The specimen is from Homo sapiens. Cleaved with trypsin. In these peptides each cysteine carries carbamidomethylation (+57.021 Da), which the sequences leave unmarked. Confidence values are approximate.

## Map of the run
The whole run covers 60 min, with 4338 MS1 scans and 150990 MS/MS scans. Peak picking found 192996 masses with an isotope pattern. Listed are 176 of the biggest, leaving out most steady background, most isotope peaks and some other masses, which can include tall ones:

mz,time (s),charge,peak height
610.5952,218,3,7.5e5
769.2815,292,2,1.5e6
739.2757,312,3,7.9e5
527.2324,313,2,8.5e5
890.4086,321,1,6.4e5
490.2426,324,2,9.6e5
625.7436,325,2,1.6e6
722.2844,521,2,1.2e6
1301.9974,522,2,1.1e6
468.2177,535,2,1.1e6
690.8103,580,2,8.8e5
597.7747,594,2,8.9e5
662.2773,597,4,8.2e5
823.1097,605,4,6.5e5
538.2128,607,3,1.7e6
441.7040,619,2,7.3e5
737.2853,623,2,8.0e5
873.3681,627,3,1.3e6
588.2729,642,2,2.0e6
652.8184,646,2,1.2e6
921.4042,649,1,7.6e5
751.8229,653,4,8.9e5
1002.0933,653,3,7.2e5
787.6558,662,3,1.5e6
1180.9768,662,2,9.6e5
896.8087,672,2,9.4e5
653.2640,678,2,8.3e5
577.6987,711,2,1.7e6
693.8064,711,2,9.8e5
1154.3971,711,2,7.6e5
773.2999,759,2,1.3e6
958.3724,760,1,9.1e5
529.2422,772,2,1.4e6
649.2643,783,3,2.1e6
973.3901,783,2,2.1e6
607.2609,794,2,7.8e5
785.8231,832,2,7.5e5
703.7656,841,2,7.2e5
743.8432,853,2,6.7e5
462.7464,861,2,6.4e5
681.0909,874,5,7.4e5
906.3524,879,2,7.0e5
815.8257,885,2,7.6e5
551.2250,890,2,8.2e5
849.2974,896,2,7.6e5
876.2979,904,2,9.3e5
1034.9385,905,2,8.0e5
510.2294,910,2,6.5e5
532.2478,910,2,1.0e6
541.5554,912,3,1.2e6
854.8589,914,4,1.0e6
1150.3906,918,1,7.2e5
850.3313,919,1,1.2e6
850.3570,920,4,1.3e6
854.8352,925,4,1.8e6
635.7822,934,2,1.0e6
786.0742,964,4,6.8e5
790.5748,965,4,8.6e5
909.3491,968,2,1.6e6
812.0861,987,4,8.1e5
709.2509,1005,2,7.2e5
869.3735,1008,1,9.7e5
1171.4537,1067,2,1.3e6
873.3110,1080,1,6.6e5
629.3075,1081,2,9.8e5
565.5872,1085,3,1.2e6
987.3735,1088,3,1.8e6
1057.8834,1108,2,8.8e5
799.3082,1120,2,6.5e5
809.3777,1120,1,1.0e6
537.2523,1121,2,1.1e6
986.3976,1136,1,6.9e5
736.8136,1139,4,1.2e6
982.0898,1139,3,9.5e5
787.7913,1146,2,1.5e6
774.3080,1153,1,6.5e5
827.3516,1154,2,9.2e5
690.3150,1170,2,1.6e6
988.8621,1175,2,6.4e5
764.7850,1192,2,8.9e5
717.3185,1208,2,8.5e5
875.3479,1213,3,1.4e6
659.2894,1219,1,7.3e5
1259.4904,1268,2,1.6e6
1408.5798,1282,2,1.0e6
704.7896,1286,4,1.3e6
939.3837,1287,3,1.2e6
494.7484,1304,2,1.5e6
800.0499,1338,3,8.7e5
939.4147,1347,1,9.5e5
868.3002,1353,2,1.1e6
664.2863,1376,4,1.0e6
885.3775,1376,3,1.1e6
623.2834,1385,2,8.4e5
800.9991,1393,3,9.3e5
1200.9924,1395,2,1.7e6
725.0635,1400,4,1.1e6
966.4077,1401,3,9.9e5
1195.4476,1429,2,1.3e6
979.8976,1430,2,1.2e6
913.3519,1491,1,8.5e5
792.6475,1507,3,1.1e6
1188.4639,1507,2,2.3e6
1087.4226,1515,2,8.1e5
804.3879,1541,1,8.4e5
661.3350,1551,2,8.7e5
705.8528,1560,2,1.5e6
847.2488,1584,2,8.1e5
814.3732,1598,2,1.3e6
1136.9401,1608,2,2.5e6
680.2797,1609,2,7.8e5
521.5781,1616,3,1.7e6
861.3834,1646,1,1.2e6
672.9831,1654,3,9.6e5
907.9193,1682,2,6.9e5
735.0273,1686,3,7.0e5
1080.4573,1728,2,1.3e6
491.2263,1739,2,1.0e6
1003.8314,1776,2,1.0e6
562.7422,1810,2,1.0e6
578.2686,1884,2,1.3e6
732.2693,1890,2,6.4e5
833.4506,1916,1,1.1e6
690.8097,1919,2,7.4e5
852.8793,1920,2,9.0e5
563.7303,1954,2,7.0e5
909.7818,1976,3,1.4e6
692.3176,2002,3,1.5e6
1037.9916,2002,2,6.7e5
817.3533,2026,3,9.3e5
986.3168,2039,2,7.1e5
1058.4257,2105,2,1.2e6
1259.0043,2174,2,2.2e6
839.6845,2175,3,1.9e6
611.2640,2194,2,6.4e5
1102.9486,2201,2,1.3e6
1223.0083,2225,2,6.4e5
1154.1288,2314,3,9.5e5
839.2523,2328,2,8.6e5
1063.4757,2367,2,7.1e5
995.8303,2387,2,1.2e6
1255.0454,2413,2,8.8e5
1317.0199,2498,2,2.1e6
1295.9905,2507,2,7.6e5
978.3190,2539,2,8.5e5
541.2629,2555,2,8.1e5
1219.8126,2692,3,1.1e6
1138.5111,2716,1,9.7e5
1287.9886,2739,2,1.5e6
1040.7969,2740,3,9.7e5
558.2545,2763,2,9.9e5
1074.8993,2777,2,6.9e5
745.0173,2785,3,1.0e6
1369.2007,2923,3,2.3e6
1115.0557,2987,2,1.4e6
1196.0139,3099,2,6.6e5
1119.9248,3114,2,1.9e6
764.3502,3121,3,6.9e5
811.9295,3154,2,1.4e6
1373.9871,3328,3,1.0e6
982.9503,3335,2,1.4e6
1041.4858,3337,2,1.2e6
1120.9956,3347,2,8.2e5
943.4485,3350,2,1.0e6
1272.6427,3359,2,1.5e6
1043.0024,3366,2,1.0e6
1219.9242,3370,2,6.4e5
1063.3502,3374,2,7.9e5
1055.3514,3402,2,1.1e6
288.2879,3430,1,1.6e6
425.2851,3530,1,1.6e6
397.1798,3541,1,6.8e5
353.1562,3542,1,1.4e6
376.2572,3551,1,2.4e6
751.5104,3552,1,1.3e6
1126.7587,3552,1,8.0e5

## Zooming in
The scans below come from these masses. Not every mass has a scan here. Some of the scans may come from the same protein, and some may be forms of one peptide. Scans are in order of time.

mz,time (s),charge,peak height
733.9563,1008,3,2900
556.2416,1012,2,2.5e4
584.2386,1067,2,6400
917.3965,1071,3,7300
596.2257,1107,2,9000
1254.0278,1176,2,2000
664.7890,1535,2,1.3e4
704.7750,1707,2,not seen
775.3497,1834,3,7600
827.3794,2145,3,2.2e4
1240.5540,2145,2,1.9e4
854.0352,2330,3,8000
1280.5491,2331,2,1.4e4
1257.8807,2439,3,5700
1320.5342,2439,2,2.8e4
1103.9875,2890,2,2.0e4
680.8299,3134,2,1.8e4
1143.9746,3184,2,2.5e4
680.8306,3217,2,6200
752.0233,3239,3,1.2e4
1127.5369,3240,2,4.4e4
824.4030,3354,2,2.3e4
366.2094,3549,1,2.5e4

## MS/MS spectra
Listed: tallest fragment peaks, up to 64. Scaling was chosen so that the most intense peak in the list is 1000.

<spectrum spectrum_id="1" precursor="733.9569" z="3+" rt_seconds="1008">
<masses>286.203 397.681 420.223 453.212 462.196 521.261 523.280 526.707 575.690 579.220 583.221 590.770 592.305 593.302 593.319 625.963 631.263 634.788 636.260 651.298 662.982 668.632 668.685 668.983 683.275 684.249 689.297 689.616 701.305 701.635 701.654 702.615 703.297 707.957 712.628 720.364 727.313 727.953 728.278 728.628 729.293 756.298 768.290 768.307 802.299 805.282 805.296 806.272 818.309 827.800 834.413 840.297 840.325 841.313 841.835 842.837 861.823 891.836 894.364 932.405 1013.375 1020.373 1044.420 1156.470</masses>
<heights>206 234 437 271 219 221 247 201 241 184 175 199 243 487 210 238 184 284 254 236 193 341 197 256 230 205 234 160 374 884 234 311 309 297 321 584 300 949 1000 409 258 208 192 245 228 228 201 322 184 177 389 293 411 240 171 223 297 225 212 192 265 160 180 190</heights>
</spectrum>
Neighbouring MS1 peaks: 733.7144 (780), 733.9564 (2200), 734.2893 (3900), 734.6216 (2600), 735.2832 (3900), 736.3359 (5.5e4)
Fragment matches: 420.223 = y4, 462.196 = b7-H3PO4(2+), 521.261 = y5, 526.707 = b8-H3PO4(2+), 575.690 = b8(2+), 592.305 = y6, 689.297 = y13-H3PO4(2+), 701.305 = parent-H3PO4(3+), 701.635 = parent-H3PO4(3+) iso1, 720.364 = y7, 727.953 = parent-H2O(3+), 728.278 = parent-NH3(3+), 729.293 = y13-H2O(2+), 834.413 = y8, 840.297 = b13(2+), 841.835 = b14-H3PO4(2+), 1013.375 = b17(2+)
Potential peptides:
1. KRS[+79.9663]WSS[+79.9663]EEESNQATGTSR (unlikely, 30%)
2. KRSWS[+79.9663]S[+79.9663]EEESNQATGTSR (unlikely, 30%)
3. KRS[+79.9663]WS[+79.9663]SEEESNQATGTSR (unlikely, 20%)
4. KRS[+79.9663]WSSEEES[+79.9663]NQATGTSR (unlikely, 5%)

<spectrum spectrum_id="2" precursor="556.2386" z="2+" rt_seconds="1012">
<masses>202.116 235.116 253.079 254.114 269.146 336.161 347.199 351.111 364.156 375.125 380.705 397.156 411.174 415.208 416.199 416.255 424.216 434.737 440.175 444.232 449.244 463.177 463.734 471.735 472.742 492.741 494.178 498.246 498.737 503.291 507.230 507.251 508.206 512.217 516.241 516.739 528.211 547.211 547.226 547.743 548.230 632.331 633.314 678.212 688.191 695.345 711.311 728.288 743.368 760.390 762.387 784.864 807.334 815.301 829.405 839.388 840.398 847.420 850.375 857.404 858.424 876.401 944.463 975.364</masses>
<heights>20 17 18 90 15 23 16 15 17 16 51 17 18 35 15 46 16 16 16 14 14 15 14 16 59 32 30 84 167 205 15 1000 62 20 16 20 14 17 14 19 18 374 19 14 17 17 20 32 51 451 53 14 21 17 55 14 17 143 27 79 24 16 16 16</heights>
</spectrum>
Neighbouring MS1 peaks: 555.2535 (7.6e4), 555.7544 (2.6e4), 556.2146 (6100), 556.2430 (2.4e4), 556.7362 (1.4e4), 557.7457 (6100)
Fragment matches: 254.114 = b3-H3PO4, 380.705 = y7(2+), 415.208 = y8-H2O(2+), 416.255 = y4, 424.216 = y8(2+), 463.734 = y9-H2O(2+), 472.742 = y9(2+), 503.291 = y5, 507.251 = parent-H3PO4(2+), 547.226 = parent-H2O(2+), 632.331 = y6, 678.212 = b6-H2O, 743.368 = y7-NH3, 760.390 = y7, 829.405 = y8-H2O, 839.388 = b9-H3PO4, 847.420 = y8, 944.463 = y9
Potential peptides:
1. S[+79.9663]PSQESIGAR (confident, 99%)

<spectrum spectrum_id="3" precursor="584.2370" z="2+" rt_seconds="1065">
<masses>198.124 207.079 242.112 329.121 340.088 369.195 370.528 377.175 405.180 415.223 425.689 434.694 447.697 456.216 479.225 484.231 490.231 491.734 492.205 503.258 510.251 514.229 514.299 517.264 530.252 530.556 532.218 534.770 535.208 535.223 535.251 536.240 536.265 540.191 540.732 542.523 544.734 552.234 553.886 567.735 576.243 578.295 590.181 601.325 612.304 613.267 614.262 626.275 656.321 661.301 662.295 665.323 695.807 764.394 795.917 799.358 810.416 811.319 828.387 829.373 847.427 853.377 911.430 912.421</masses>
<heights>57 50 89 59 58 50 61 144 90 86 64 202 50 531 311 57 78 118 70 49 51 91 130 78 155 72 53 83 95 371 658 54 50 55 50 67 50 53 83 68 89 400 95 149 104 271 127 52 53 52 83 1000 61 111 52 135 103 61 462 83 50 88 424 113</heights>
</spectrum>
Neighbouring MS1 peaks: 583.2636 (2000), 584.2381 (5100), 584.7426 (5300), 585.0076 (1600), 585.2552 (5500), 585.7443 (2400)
Fragment matches: 242.112 = b3-H3PO4, 340.088 = b3, 456.216 = y8-H3PO4(2+), 479.225 = y4, 491.734 = y9-H3PO4(2+), 492.205 = b5-H3PO4, 514.299 = y5-CH4SO, 535.251 = parent-H3PO4(2+), 552.234 = parent-CH4SO(2+), 578.295 = y5, 590.181 = b5, 601.325 = y6-CH4SO, 665.323 = y6, 828.387 = y7, 911.430 = y8-H3PO4
Potential peptides:
1. SAT[+79.9663]YSVGM[+15.9949]QK (probable, 90%)
2. S[+79.9663]ATYSVGM[+15.9949]QK (unlikely, 10%)

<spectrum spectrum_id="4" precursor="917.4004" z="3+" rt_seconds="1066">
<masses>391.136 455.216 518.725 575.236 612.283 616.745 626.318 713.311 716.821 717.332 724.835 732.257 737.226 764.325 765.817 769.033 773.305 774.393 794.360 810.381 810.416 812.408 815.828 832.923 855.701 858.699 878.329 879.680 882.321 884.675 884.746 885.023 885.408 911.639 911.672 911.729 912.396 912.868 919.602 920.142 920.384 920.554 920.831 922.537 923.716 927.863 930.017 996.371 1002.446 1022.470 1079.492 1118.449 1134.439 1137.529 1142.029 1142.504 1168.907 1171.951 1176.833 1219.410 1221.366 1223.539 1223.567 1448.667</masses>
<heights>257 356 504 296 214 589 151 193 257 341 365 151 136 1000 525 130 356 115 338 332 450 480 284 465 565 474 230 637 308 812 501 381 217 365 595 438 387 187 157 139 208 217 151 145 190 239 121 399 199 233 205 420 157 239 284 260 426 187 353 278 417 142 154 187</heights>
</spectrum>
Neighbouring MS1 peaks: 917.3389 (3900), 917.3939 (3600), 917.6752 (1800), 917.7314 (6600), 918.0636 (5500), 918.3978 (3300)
Fragment matches: 518.725 = b10-H3PO4(2+), 612.283 = y12(2+), 626.318 = y5, 724.835 = y14(2+), 732.257 = b7-NH3, 764.325 = b14(2+), 810.416 = y7, 884.746 = parent-H3PO4(3+), 911.729 = parent-NH3(3+), 1022.470 = y10-NH3, 1134.439 = b10, 1142.029 = y22(2+), 1223.567 = y12, 1448.667 = y14
Potential peptides:
1. S[+79.9663]RGSGHSQEQPAPQPSGGDPSPPQER (possible, 40%)
2. SRGS[+79.9663]GHSQEQPAPQPSGGDPSPPQER (unlikely, 10%)
3. SRGSGHS[+79.9663]QEQPAPQPSGGDPSPPQER (unlikely, 10%)

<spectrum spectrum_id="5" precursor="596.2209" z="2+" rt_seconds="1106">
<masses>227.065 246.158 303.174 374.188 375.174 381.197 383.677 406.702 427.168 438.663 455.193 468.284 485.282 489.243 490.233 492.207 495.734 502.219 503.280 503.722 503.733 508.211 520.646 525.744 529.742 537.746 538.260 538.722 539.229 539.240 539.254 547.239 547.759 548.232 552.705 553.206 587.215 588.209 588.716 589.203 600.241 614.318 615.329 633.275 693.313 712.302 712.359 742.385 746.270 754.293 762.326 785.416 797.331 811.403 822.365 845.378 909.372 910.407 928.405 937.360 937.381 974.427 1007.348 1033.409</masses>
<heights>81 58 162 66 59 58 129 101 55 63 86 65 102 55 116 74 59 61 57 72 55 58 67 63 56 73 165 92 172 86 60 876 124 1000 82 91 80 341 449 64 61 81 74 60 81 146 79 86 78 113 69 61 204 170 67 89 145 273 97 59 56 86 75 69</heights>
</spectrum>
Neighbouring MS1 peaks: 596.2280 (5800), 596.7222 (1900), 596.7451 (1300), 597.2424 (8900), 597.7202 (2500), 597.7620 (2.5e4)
Fragment matches: 246.158 = y2, 303.174 = y3, 455.193 = y8-H3PO4(2+), 485.282 = y5-H3PO4, 503.722 = y9-H3PO4(2+), 547.239 = parent-H3PO4(2+), 552.705 = y9(2+), 553.206 = y9(2+) iso1, 587.215 = parent-H2O(2+), 614.318 = y6-H3PO4, 712.302 = y6, 742.385 = y7-H3PO4, 909.372 = y8-H3PO4, 1007.348 = y8
Potential peptides:
1. SPS[+79.9663]QES[+79.9663]IGAR (confident, 99%)

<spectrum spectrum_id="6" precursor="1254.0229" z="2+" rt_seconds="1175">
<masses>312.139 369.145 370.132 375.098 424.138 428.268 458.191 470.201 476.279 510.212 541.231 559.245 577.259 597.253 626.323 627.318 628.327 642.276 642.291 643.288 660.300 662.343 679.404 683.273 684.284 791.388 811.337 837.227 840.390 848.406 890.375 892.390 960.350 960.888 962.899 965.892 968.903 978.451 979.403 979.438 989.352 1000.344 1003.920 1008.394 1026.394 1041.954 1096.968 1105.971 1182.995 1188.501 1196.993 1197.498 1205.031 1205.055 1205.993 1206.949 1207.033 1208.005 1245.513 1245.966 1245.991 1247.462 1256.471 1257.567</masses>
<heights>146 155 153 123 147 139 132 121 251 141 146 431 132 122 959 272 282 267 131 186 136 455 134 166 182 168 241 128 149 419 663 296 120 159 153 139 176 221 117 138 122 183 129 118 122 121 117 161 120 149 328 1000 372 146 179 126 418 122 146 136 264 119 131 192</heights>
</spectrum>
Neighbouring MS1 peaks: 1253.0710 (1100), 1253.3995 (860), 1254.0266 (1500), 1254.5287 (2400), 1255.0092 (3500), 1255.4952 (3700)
Fragment matches: 626.323 = y5, 642.291 = b13-H2O(2+), 683.273 = b7, 811.337 = b8, 890.375 = y7, 892.390 = b19-H3PO4(2+), 968.903 = y18-NH3(2+), 979.438 = b10, 1205.055 = parent-H3PO4(2+), 1245.513 = parent-NH3(2+)
Potential peptides:
1. GSGHSQEQPAPQPSGGDPS[+79.9663]PPQER (possible, 60%)

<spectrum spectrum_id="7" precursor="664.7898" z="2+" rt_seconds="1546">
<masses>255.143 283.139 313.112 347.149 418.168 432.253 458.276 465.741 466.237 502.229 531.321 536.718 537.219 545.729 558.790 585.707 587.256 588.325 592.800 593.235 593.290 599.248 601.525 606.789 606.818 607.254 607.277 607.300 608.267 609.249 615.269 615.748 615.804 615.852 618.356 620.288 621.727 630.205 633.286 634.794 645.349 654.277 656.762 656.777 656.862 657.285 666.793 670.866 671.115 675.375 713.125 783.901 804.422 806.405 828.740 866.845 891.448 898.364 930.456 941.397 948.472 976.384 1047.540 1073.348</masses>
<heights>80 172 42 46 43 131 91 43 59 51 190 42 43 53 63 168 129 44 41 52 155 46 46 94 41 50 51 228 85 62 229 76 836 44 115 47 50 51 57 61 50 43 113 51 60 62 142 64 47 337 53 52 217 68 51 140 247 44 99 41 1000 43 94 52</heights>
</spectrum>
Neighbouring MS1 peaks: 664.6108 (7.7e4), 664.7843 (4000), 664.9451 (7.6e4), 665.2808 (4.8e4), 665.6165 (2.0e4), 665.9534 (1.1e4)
Fragment matches: 283.139 = b3-H3PO4, 432.253 = y4, 465.741 = y10-H2O(2+), 531.321 = y5, 558.790 = y12-H3PO4(2+), 615.804 = parent-H3PO4(2+), 618.356 = y6, 675.375 = y7, 804.422 = y8, 891.448 = y9, 930.456 = y10-H2O, 948.472 = y10, 1047.540 = y11
Potential peptides:
1. NS[+79.9663]VGSEGSVGSIR (confident, 99%)

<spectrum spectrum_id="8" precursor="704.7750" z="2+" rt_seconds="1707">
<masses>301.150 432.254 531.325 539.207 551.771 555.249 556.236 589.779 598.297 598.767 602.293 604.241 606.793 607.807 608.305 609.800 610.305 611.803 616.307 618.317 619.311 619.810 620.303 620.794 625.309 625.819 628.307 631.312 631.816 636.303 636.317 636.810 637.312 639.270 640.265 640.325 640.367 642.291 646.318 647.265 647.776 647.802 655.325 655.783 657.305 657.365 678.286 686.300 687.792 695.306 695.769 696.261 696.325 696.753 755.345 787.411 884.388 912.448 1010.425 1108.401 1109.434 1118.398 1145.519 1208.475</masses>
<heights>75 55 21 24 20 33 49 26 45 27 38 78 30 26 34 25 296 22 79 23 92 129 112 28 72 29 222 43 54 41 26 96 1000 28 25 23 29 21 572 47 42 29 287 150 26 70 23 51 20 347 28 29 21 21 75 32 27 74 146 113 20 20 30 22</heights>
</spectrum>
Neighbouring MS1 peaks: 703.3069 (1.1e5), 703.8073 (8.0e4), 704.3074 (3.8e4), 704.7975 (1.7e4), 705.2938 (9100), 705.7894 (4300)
Against scan 7, the neutral mass is about 79.97 Da heavier. Recurring here: that scan's y4 and y5. Shifted by that mass: scan 7's y7 to 755.345, y8 to 884.388.
Fragment matches: 301.150 = b3, 432.254 = y4, 531.325 = y5, 555.249 = y11-H3PO4(2+), 556.236 = b6-H3PO4, 598.767 = y12-H3PO4(2+), 604.241 = y11(2+), 655.783 = parent-H3PO4(2+), 657.365 = y7-H3PO4, 695.769 = parent-H2O(2+), 696.261 = parent-NH3(2+), 755.345 = y7, 884.388 = y8, 1010.425 = y10-H3PO4, 1108.401 = y10
Potential peptides:
1. NSVGS[+79.9663]EGS[+79.9663]VGSIR (confident, 98%)

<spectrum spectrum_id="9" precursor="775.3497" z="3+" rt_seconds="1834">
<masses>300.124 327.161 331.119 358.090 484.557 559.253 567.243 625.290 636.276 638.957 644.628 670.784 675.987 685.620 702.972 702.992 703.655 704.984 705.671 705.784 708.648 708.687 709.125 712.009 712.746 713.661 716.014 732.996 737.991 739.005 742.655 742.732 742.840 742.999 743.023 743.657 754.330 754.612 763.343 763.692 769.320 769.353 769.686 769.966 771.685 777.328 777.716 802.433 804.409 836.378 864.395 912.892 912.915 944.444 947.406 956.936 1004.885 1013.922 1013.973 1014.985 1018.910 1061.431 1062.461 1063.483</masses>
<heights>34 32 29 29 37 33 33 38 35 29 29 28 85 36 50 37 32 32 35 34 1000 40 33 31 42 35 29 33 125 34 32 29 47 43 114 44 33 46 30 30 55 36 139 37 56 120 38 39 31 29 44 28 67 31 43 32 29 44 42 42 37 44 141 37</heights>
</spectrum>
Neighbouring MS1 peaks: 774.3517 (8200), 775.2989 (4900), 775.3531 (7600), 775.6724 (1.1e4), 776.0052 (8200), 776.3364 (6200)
Fragment matches: 708.648 = y21(3+), 742.840 = y14(2+), 769.353 = parent-H2O(3+), 769.686 = parent-NH3(3+), 804.409 = y8, 864.395 = y17(2+), 912.915 = y18(2+), 947.406 = y19-H2O(2+), 1013.922 = y20(2+), 1018.910 = b21(2+), 1062.461 = y21(2+)
Potential peptides:
1. LSPDSPAGDRNSVGS[+79.9663]EGSVGSIR (unlikely, 35%)
2. LSPDSPAGDRNS[+79.9663]VGSEGSVGSIR (unlikely, 15%)
3. LSPDSPAGDRNSVGSEGS[+79.9663]VGSIR (unlikely, 5%)

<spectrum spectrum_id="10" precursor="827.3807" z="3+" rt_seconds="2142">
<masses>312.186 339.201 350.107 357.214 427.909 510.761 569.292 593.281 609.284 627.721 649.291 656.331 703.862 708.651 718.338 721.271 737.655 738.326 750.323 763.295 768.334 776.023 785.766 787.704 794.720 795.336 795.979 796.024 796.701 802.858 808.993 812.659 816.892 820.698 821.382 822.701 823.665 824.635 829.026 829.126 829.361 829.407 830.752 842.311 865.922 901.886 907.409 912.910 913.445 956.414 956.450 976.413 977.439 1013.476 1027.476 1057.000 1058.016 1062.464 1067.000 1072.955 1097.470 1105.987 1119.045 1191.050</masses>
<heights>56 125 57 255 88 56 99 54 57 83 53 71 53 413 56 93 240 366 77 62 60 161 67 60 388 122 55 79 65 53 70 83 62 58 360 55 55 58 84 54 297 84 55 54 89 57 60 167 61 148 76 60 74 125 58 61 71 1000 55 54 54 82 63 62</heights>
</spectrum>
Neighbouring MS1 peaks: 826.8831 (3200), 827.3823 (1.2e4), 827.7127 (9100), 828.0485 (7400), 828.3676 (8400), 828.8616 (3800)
Fragment matches: 339.201 = b4-H2O, 357.214 = b4, 569.292 = b6, 656.331 = b7, 718.338 = b15-NH3(2+), 737.655 = y22(3+), 794.720 = parent-H3PO4(3+), 821.382 = parent-H2O(3+), 912.910 = y18(2+), 956.414 = y19(2+), 1013.476 = y21-H3PO4(2+), 1057.000 = y22-H3PO4(2+), 1062.464 = y21(2+), 1097.470 = y22-NH3(2+), 1105.987 = y22(2+), 1191.050 = y24(2+)
Potential peptides:
1. VGLSPDSPAGDRNSVGS[+79.9663]EGSVGSIR (unlikely, 30%)
2. VGLSPDSPAGDRNS[+79.9663]VGSEGSVGSIR (unlikely, 15%)
3. VGLSPDSPAGDRNSVGSEGS[+79.9663]VGSIR (unlikely, 15%)

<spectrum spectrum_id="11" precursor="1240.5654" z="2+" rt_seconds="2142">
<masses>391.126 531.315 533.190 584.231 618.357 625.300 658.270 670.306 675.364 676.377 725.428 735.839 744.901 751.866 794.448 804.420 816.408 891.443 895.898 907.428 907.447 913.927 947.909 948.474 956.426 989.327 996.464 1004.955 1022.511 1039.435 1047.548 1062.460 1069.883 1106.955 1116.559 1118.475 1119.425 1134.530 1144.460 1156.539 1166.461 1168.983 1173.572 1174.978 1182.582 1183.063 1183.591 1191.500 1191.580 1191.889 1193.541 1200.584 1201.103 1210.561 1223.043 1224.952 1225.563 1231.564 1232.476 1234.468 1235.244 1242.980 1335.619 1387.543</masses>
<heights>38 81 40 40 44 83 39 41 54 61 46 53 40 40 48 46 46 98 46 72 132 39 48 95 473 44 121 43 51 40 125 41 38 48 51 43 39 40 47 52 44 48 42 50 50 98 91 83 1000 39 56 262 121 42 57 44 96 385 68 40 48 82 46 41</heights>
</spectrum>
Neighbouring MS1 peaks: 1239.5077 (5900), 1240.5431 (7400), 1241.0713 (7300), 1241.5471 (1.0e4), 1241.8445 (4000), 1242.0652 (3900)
Compared with scan 7, this peptide measures about 1151.55 Da heavier. The peaks in common include scan 7's y5, y6, y8, y9, y10 and y11.
Fragment matches: 531.315 = y5, 618.357 = y6, 625.300 = b13-NH3(2+), 804.420 = y8, 891.443 = y9, 907.447 = y19-H3PO4(2+), 947.909 = y19-NH3(2+), 948.474 = y10, 956.426 = y19(2+), 996.464 = b11, 1004.955 = y20-H2O(2+), 1047.548 = y11, 1062.460 = y21(2+), 1116.559 = y12-H3PO4, 1191.580 = parent-H3PO4(2+), 1231.564 = parent-H2O(2+), 1335.619 = b14-H3PO4
Potential peptides:
1. VGLSPDSPAGDRNS[+79.9663]VGSEGSVGSIR (probable, 90%)

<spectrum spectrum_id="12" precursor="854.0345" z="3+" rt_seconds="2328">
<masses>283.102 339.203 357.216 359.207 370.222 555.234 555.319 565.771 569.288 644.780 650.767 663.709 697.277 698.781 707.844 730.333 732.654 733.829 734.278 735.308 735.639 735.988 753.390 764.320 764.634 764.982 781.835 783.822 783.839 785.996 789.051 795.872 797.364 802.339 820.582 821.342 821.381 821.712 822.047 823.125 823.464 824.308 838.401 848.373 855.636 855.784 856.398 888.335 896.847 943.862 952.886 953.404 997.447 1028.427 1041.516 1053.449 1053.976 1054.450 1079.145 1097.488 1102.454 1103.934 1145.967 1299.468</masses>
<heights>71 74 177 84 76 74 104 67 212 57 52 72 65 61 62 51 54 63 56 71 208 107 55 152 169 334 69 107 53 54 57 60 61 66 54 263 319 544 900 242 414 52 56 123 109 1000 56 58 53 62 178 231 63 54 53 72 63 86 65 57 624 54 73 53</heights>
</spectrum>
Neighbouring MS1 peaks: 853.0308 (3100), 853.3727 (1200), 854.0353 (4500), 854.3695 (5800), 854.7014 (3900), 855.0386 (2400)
Fragment matches: 339.203 = b4-H2O, 357.216 = b4, 569.288 = b6, 733.829 = y14-H3PO4(2+), 753.390 = b8, 764.320 = y22(3+), 821.381 = parent-H3PO4(3+), 821.712 = parent-H3PO4(3+) iso1, 822.047 = parent-H3PO4(3+) iso2, 848.373 = parent-NH3(3+), 952.886 = y18(2+), 953.404 = y9-H3PO4, 1053.449 = y21-H3PO4(2+), 1102.454 = y21(2+), 1145.967 = y22(2+)
Potential peptides:
1. VGLSPDSPAGDRNSVGS[+79.9663]EGS[+79.9663]VGSIR (possible, 50%)
2. VGLSPDSPAGDRNS[+79.9663]VGSEGS[+79.9663]VGSIR (unlikely, 10%)
3. VGLSPDSPAGDRNSVGS[+79.9663]EGSVGS[+79.9663]IR (unlikely, 10%)
4. VGLSPDSPAGDRNSVGSEGS[+79.9663]VGS[+79.9663]IR (unlikely, 10%)

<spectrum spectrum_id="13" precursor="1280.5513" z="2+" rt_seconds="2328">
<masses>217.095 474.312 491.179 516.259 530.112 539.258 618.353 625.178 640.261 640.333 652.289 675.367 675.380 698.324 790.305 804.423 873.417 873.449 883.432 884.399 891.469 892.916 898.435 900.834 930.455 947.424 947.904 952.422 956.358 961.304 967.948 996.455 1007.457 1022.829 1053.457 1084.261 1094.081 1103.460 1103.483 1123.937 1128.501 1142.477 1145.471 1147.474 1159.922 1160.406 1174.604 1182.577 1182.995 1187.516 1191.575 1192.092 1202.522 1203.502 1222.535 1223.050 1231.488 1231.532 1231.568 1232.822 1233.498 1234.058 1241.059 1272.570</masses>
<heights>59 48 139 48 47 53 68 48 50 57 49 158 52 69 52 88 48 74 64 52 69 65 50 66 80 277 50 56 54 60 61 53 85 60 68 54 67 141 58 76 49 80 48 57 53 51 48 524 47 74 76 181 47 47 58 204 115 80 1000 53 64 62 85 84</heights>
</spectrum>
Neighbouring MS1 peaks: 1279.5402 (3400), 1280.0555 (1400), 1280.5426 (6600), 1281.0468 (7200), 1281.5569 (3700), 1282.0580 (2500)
Fragment matches: 618.353 = y6, 675.380 = y7, 804.423 = y8, 873.449 = y9-H3PO4, 930.455 = y10-H3PO4, 947.424 = y19-H3PO4(2+), 996.455 = b11, 1053.457 = y21-H3PO4(2+), 1202.522 = y23(2+), 1231.568 = parent-H3PO4(2+)
Potential peptides:
1. VGLSPDSPAGDRNS[+79.9663]VGS[+79.9663]EGSVGSIR (possible, 45%)
2. VGLSPDS[+79.9663]PAGDRNSVGS[+79.9663]EGSVGSIR (unlikely, 35%)
3. VGLSPDS[+79.9663]PAGDRNS[+79.9663]VGSEGSVGSIR (unlikely, 5%)

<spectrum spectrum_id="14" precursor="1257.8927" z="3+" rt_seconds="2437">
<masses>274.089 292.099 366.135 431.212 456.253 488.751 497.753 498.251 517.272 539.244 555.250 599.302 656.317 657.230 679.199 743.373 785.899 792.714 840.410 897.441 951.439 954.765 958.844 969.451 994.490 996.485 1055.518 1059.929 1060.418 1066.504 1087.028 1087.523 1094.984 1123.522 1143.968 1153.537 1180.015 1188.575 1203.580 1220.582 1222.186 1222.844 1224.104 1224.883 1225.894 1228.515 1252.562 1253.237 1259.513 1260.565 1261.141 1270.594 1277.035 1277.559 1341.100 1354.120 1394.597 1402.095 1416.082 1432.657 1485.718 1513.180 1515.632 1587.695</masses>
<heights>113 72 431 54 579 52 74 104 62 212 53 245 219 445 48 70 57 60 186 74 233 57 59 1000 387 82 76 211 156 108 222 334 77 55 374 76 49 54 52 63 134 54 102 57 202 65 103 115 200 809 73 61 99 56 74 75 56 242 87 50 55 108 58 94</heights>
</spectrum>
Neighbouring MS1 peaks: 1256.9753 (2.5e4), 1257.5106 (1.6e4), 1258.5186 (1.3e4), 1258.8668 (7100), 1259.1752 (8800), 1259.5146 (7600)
Fragment matches: 431.212 = b4, 456.253 = y4, 488.751 = y10-H2O(2+), 497.753 = y10(2+), 517.272 = internal PPGPPA, 539.244 = internal PAGPSE, 599.302 = b6, 656.317 = b7, 743.373 = y7, 840.410 = b9, 897.441 = y9, 951.439 = b10-H2O, 969.451 = b10, 994.490 = y10, 1059.929 = y20(2+), 1066.504 = b11, 1094.984 = y22-H3PO4(2+), 1123.522 = y11, 1143.968 = y22(2+), 1220.582 = b13, 1252.562 = y12, 1402.095 = y28(2+), 1485.718 = b16
Potential peptides:
1. TLSEPAGPSEPPGPPAPAGPASDT[+79.9663]EEEEPGPEGTPPSR (possible, 45%)
2. TLSEPAGPSEPPGPPAPAGPAS[+79.9663]DTEEEEPGPEGTPPSR (possible, 45%)

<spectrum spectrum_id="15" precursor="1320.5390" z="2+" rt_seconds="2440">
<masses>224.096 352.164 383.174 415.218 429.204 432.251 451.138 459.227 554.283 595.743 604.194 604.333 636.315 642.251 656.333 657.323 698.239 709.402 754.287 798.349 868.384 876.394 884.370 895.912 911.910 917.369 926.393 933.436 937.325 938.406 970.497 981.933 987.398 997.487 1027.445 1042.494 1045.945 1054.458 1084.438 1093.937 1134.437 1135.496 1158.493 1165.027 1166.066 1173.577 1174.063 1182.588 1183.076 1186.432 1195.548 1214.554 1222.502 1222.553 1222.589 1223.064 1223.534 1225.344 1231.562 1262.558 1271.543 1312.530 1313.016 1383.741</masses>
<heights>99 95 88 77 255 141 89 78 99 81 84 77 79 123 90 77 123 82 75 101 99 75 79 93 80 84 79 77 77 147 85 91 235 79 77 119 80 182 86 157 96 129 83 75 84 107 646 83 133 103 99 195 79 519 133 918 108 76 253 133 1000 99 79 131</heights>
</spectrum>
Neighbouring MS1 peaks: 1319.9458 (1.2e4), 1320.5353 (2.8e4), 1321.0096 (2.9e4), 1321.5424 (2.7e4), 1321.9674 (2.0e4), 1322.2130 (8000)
Fragment matches: none
Potential peptides: unknown

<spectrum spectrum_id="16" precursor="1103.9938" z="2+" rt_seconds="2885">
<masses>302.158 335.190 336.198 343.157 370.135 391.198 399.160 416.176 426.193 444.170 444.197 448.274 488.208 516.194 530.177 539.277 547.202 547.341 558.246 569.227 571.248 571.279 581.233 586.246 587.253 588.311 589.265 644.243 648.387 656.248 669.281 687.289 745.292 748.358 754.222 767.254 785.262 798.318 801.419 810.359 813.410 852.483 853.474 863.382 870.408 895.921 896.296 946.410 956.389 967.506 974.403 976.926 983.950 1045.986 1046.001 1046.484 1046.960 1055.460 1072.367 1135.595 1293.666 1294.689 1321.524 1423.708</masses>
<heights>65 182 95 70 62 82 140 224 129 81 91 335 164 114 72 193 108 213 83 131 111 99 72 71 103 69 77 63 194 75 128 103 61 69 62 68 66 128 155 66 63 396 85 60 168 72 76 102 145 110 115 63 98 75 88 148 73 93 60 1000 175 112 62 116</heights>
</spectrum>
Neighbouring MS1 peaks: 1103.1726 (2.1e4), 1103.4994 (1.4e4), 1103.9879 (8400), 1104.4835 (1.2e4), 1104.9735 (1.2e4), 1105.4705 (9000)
Fragment matches: 335.190 = y3, 416.176 = b5, 448.274 = y4, 488.208 = internal PADGF, 547.341 = y5, 586.246 = b7-H3PO4, 648.387 = y6, 687.289 = b8-H3PO4, 767.254 = b8-H2O, 785.262 = b8, 852.483 = y8, 896.296 = b9-H2O, 967.506 = y9, 974.403 = b11-H3PO4, 983.950 = y20-H3PO4(2+), 1072.367 = b11, 1135.595 = y11, 1293.666 = y13
Potential peptides:
1. AASADS[+79.9663]TTEGTPADGFTVLSTK (possible, 45%)
2. AASADST[+79.9663]TEGTPADGFTVLSTK (possible, 40%)
3. AASADSTT[+79.9663]EGTPADGFTVLSTK (unlikely, 10%)

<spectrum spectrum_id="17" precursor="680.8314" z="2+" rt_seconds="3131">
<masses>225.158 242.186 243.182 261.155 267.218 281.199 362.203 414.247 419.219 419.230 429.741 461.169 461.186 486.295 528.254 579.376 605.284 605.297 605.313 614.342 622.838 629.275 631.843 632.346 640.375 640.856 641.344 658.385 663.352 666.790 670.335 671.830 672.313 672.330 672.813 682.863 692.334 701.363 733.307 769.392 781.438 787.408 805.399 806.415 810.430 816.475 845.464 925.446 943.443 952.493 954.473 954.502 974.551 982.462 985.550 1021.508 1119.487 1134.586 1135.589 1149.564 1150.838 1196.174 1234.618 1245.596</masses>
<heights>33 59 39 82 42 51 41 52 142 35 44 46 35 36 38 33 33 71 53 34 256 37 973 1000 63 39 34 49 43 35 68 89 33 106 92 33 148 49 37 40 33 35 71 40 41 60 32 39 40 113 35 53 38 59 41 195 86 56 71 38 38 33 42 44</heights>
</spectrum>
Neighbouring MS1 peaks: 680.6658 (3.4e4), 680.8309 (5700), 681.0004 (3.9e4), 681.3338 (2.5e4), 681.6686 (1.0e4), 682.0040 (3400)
Fragment matches: 225.158 = b2-NH3, 242.186 = b2, 261.155 = y2, 362.203 = y3, 419.230 = y4, 605.297 = y5, 631.843 = parent-H3PO4(2+), 632.346 = parent-H3PO4(2+) iso1, 658.385 = b6-H3PO4, 671.830 = parent-H2O(2+), 672.330 = parent-NH3(2+), 692.334 = y6, 787.408 = y7-H2O, 952.493 = y8, 1021.508 = y9-H3PO4, 1119.487 = y9, 1134.586 = y10-H3PO4, 1135.589 = y10-H3PO4 iso1
Potential peptides:
1. KLS[+79.9663]FLSWGTNK (confident, 99%)

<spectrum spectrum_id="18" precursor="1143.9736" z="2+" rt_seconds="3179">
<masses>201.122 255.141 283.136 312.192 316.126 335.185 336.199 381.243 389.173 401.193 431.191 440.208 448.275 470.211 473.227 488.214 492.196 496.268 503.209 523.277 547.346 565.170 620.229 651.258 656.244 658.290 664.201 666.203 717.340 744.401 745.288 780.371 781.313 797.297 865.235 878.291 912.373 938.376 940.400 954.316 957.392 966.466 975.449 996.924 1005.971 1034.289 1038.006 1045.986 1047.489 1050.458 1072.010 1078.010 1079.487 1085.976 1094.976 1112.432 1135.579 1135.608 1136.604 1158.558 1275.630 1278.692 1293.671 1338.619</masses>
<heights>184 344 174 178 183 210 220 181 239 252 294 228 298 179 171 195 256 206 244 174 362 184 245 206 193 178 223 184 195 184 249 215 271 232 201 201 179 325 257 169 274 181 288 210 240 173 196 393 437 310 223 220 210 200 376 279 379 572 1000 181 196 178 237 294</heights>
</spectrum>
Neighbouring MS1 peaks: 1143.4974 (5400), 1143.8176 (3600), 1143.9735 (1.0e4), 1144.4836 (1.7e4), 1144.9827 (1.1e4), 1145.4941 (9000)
Fragment matches: 283.136 = b4-H3PO4, 448.275 = y4, 547.346 = y5, 565.170 = b6-H3PO4, 666.203 = b7-H3PO4, 865.235 = b8, 1094.976 = parent-H3PO4(2+), 1135.608 = y11, 1293.671 = y13
Potential peptides:
1. AAS[+79.9663]ADS[+79.9663]TTEGTPADGFTVLSTK (possible, 40%)
2. AASADST[+79.9663]T[+79.9663]EGTPADGFTVLSTK (unlikely, 15%)
3. AAS[+79.9663]ADST[+79.9663]TEGTPADGFTVLSTK (unlikely, 10%)
4. AASADS[+79.9663]T[+79.9663]TEGTPADGFTVLSTK (unlikely, 10%)

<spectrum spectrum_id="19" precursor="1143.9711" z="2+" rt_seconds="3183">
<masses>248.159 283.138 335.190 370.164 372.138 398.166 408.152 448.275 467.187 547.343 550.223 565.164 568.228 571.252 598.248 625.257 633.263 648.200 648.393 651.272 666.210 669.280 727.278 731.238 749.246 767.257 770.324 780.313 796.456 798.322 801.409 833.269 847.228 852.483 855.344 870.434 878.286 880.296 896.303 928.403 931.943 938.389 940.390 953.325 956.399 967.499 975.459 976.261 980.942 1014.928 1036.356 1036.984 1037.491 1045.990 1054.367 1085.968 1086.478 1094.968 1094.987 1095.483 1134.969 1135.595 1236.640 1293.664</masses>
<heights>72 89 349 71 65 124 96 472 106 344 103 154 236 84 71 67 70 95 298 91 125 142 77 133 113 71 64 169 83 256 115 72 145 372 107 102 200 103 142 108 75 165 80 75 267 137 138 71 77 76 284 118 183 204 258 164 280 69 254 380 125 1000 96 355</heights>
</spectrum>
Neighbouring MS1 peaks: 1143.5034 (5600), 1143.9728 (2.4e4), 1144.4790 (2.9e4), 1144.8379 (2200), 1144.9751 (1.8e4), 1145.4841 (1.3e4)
Fragment matches: 248.159 = y2, 283.138 = b4-H3PO4, 335.190 = y3, 398.166 = b5-H3PO4, 448.275 = y4, 547.343 = y5, 565.164 = b6-H3PO4, 648.393 = y6, 666.210 = b7-H3PO4, 767.257 = b8-H3PO4, 847.228 = b8-H2O, 852.483 = y8, 896.303 = b9-H3PO4, 953.325 = b10-H3PO4, 967.499 = y9, 976.261 = b9-H2O, 1054.367 = b11-H3PO4, 1094.987 = parent-H3PO4(2+), 1095.483 = parent-H3PO4(2+) iso1, 1134.969 = parent-H2O(2+), 1135.595 = y11, 1236.640 = y12, 1293.664 = y13
Potential peptides:
1. AAS[+79.9663]ADS[+79.9663]TTEGTPADGFTVLSTK (likely, 80%)
2. AAS[+79.9663]ADST[+79.9663]TEGTPADGFTVLSTK (unlikely, 15%)

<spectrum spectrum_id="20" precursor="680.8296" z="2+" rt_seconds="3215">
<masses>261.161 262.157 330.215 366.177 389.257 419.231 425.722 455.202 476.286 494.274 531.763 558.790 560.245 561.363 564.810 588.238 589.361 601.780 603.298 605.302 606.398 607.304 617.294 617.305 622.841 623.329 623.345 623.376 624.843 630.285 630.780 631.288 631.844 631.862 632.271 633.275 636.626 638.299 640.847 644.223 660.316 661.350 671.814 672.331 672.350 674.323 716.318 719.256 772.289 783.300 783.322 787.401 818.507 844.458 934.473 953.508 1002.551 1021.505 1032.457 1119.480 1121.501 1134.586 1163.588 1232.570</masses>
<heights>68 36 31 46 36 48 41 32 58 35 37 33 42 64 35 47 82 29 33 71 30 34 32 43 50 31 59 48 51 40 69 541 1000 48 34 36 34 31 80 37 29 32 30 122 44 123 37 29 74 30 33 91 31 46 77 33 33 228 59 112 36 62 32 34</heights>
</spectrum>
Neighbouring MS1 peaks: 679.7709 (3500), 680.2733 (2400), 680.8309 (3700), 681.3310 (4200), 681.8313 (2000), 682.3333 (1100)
The same precursor as scan 17. A modification may sit on another residue here, which would move the fragments between the two sites. The peaks in common include that scan's y2, y4, y5 and y9.
Fragment matches: 261.161 = y2, 419.231 = y4, 476.286 = b4, 558.790 = b10-H3PO4(2+), 560.245 = y9(2+), 589.361 = b5, 605.302 = y5, 631.844 = parent-H3PO4(2+), 672.331 = parent-NH3(2+), 674.323 = y6-H3PO4, 772.289 = y6, 787.401 = y7-H3PO4, 844.458 = b7-H3PO4, 934.473 = y8-H3PO4, 1002.551 = b9-H3PO4, 1021.505 = y9-H3PO4, 1032.457 = y8, 1119.480 = y9, 1134.586 = y10-H3PO4, 1232.570 = y10
Potential peptides:
1. KLSFLS[+79.9663]WGTNK (confident, 99%)

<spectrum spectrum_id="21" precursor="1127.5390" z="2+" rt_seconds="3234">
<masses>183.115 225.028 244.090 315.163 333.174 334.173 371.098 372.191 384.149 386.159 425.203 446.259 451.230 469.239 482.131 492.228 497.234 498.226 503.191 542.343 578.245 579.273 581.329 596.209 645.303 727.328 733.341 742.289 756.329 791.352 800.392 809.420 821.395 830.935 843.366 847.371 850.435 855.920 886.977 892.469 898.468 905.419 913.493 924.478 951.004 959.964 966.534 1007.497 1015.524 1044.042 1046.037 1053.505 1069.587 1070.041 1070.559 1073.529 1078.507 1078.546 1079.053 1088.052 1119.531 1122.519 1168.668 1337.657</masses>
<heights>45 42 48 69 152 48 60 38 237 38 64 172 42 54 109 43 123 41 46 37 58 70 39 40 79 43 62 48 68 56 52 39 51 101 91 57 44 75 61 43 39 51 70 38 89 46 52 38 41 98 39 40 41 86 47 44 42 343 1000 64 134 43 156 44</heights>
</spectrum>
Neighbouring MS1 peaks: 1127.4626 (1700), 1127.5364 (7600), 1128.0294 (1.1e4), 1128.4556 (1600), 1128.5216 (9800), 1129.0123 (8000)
Fragment matches: 225.028 = b2, 315.163 = y3-H2O, 333.174 = y3, 384.149 = b4-H3PO4, 446.259 = y4, 482.131 = b4, 497.234 = b5-H3PO4, 581.329 = internal PEQLL, 742.289 = b6, 855.920 = b15-H3PO4(2+), 886.977 = y15(2+), 913.493 = y8, 951.004 = y16(2+), 1015.524 = y17(2+), 1044.042 = y18(2+), 1069.587 = y9, 1078.546 = parent-H3PO4(2+), 1168.668 = y10
Potential peptides:
1. S[+79.9663]GEQIFTQDVRPEQLLEGK (confident, 99%)

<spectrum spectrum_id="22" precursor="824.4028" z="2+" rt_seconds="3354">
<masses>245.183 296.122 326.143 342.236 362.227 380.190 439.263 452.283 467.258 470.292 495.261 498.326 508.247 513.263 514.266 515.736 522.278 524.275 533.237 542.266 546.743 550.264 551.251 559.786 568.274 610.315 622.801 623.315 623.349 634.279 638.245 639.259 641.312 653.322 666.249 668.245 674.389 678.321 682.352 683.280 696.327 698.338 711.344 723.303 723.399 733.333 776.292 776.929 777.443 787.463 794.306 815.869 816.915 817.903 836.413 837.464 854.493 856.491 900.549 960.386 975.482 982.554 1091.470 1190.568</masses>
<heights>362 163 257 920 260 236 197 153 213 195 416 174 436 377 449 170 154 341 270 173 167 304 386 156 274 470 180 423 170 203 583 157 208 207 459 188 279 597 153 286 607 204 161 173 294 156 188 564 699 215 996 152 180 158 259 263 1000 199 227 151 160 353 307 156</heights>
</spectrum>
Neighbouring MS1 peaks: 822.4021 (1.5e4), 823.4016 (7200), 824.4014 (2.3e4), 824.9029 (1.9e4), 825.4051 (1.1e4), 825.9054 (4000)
Fragment matches: none
Potential peptides: unknown

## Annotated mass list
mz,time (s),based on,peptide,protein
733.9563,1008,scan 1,KRS[+79.9663]WSS[+79.9663]EEESNQATGTSR (site uncertain),FBH1
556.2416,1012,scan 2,S[+79.9663]PSQESIGAR,CASKIN2
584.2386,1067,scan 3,SAT[+79.9663]YSVGM[+15.9949]QK (site uncertain),RHPN2P1 (or a close relative)
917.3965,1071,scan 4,S[+79.9663]RGSGHSQEQPAPQPSGGDPSPPQER (only a guess),"CASKIN2, if the peptide is right"
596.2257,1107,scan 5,SPS[+79.9663]QES[+79.9663]IGAR,CASKIN2
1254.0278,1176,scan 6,GSGHSQEQPAPQPSGGDPS[+79.9663]PPQER (uncertain),"CASKIN2, if the peptide is right"
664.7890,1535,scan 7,NS[+79.9663]VGSEGSVGSIR,CASKIN2
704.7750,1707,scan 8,NSVGS[+79.9663]EGS[+79.9663]VGSIR,CASKIN2
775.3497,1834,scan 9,LSPDSPAGDRNSVGS[+79.9663]EGSVGSIR (only a guess),"CASKIN2, if the peptide is right"
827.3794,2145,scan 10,VGLSPDSPAGDRNSVGS[+79.9663]EGSVGSIR (only a guess),"CASKIN2, if the peptide is right"
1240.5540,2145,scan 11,VGLSPDSPAGDRNS[+79.9663]VGSEGSVGSIR,CASKIN2
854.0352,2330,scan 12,VGLSPDSPAGDRNSVGS[+79.9663]EGS[+79.9663]VGSIR (only a guess),"CASKIN2, if the peptide is right"
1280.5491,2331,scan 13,VGLSPDSPAGDRNS[+79.9663]VGS[+79.9663]EGSVGSIR (site uncertain),CASKIN2
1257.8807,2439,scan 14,TLSEPAGPSEPPGPPAPAGPASDT[+79.9663]EEEEPGPEGTPPSR (site uncertain),CASKIN2
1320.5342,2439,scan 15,unknown,-
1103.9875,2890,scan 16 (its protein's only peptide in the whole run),AASADS[+79.9663]TTEGTPADGFTVLSTK (site uncertain),MACROH2A1 (rests on one peptide)
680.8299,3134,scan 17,KLS[+79.9663]FLSWGTNK,RHPN2P1 (or a close relative)
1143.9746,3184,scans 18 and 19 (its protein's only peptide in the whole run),AAS[+79.9663]ADS[+79.9663]TTEGTPADGFTVLSTK (site uncertain),MACROH2A1 (rests on one peptide)
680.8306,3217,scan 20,KLSFLS[+79.9663]WGTNK,RHPN2P1 (or a close relative)
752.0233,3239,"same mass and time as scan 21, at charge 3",S[+79.9663]GEQIFTQDVRPEQLLEGK,CASKIN2
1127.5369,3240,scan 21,S[+79.9663]GEQIFTQDVRPEQLLEGK,CASKIN2
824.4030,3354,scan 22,unknown,-
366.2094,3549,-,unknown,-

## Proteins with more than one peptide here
- Scans 2, 5, 7, 8, 11, 13, 14 and 21: 5 peptides of Caskin-2 (CASKIN2, Q8WXE0). These scans cover residues 390-414, 471-489, 695-704 and 906-943 of its 1202 residues. Scans 4, 6, 9, 10 and 12 may belong here too.
- Scans 3, 17 and 20: 2 peptides of Putative rhophilin-2-like protein RHPN2P1 (RHPN2P1, A8MT19). These scans cover residues 501-510 and 534-544 of its 583 residues. Each could also come from a close relative.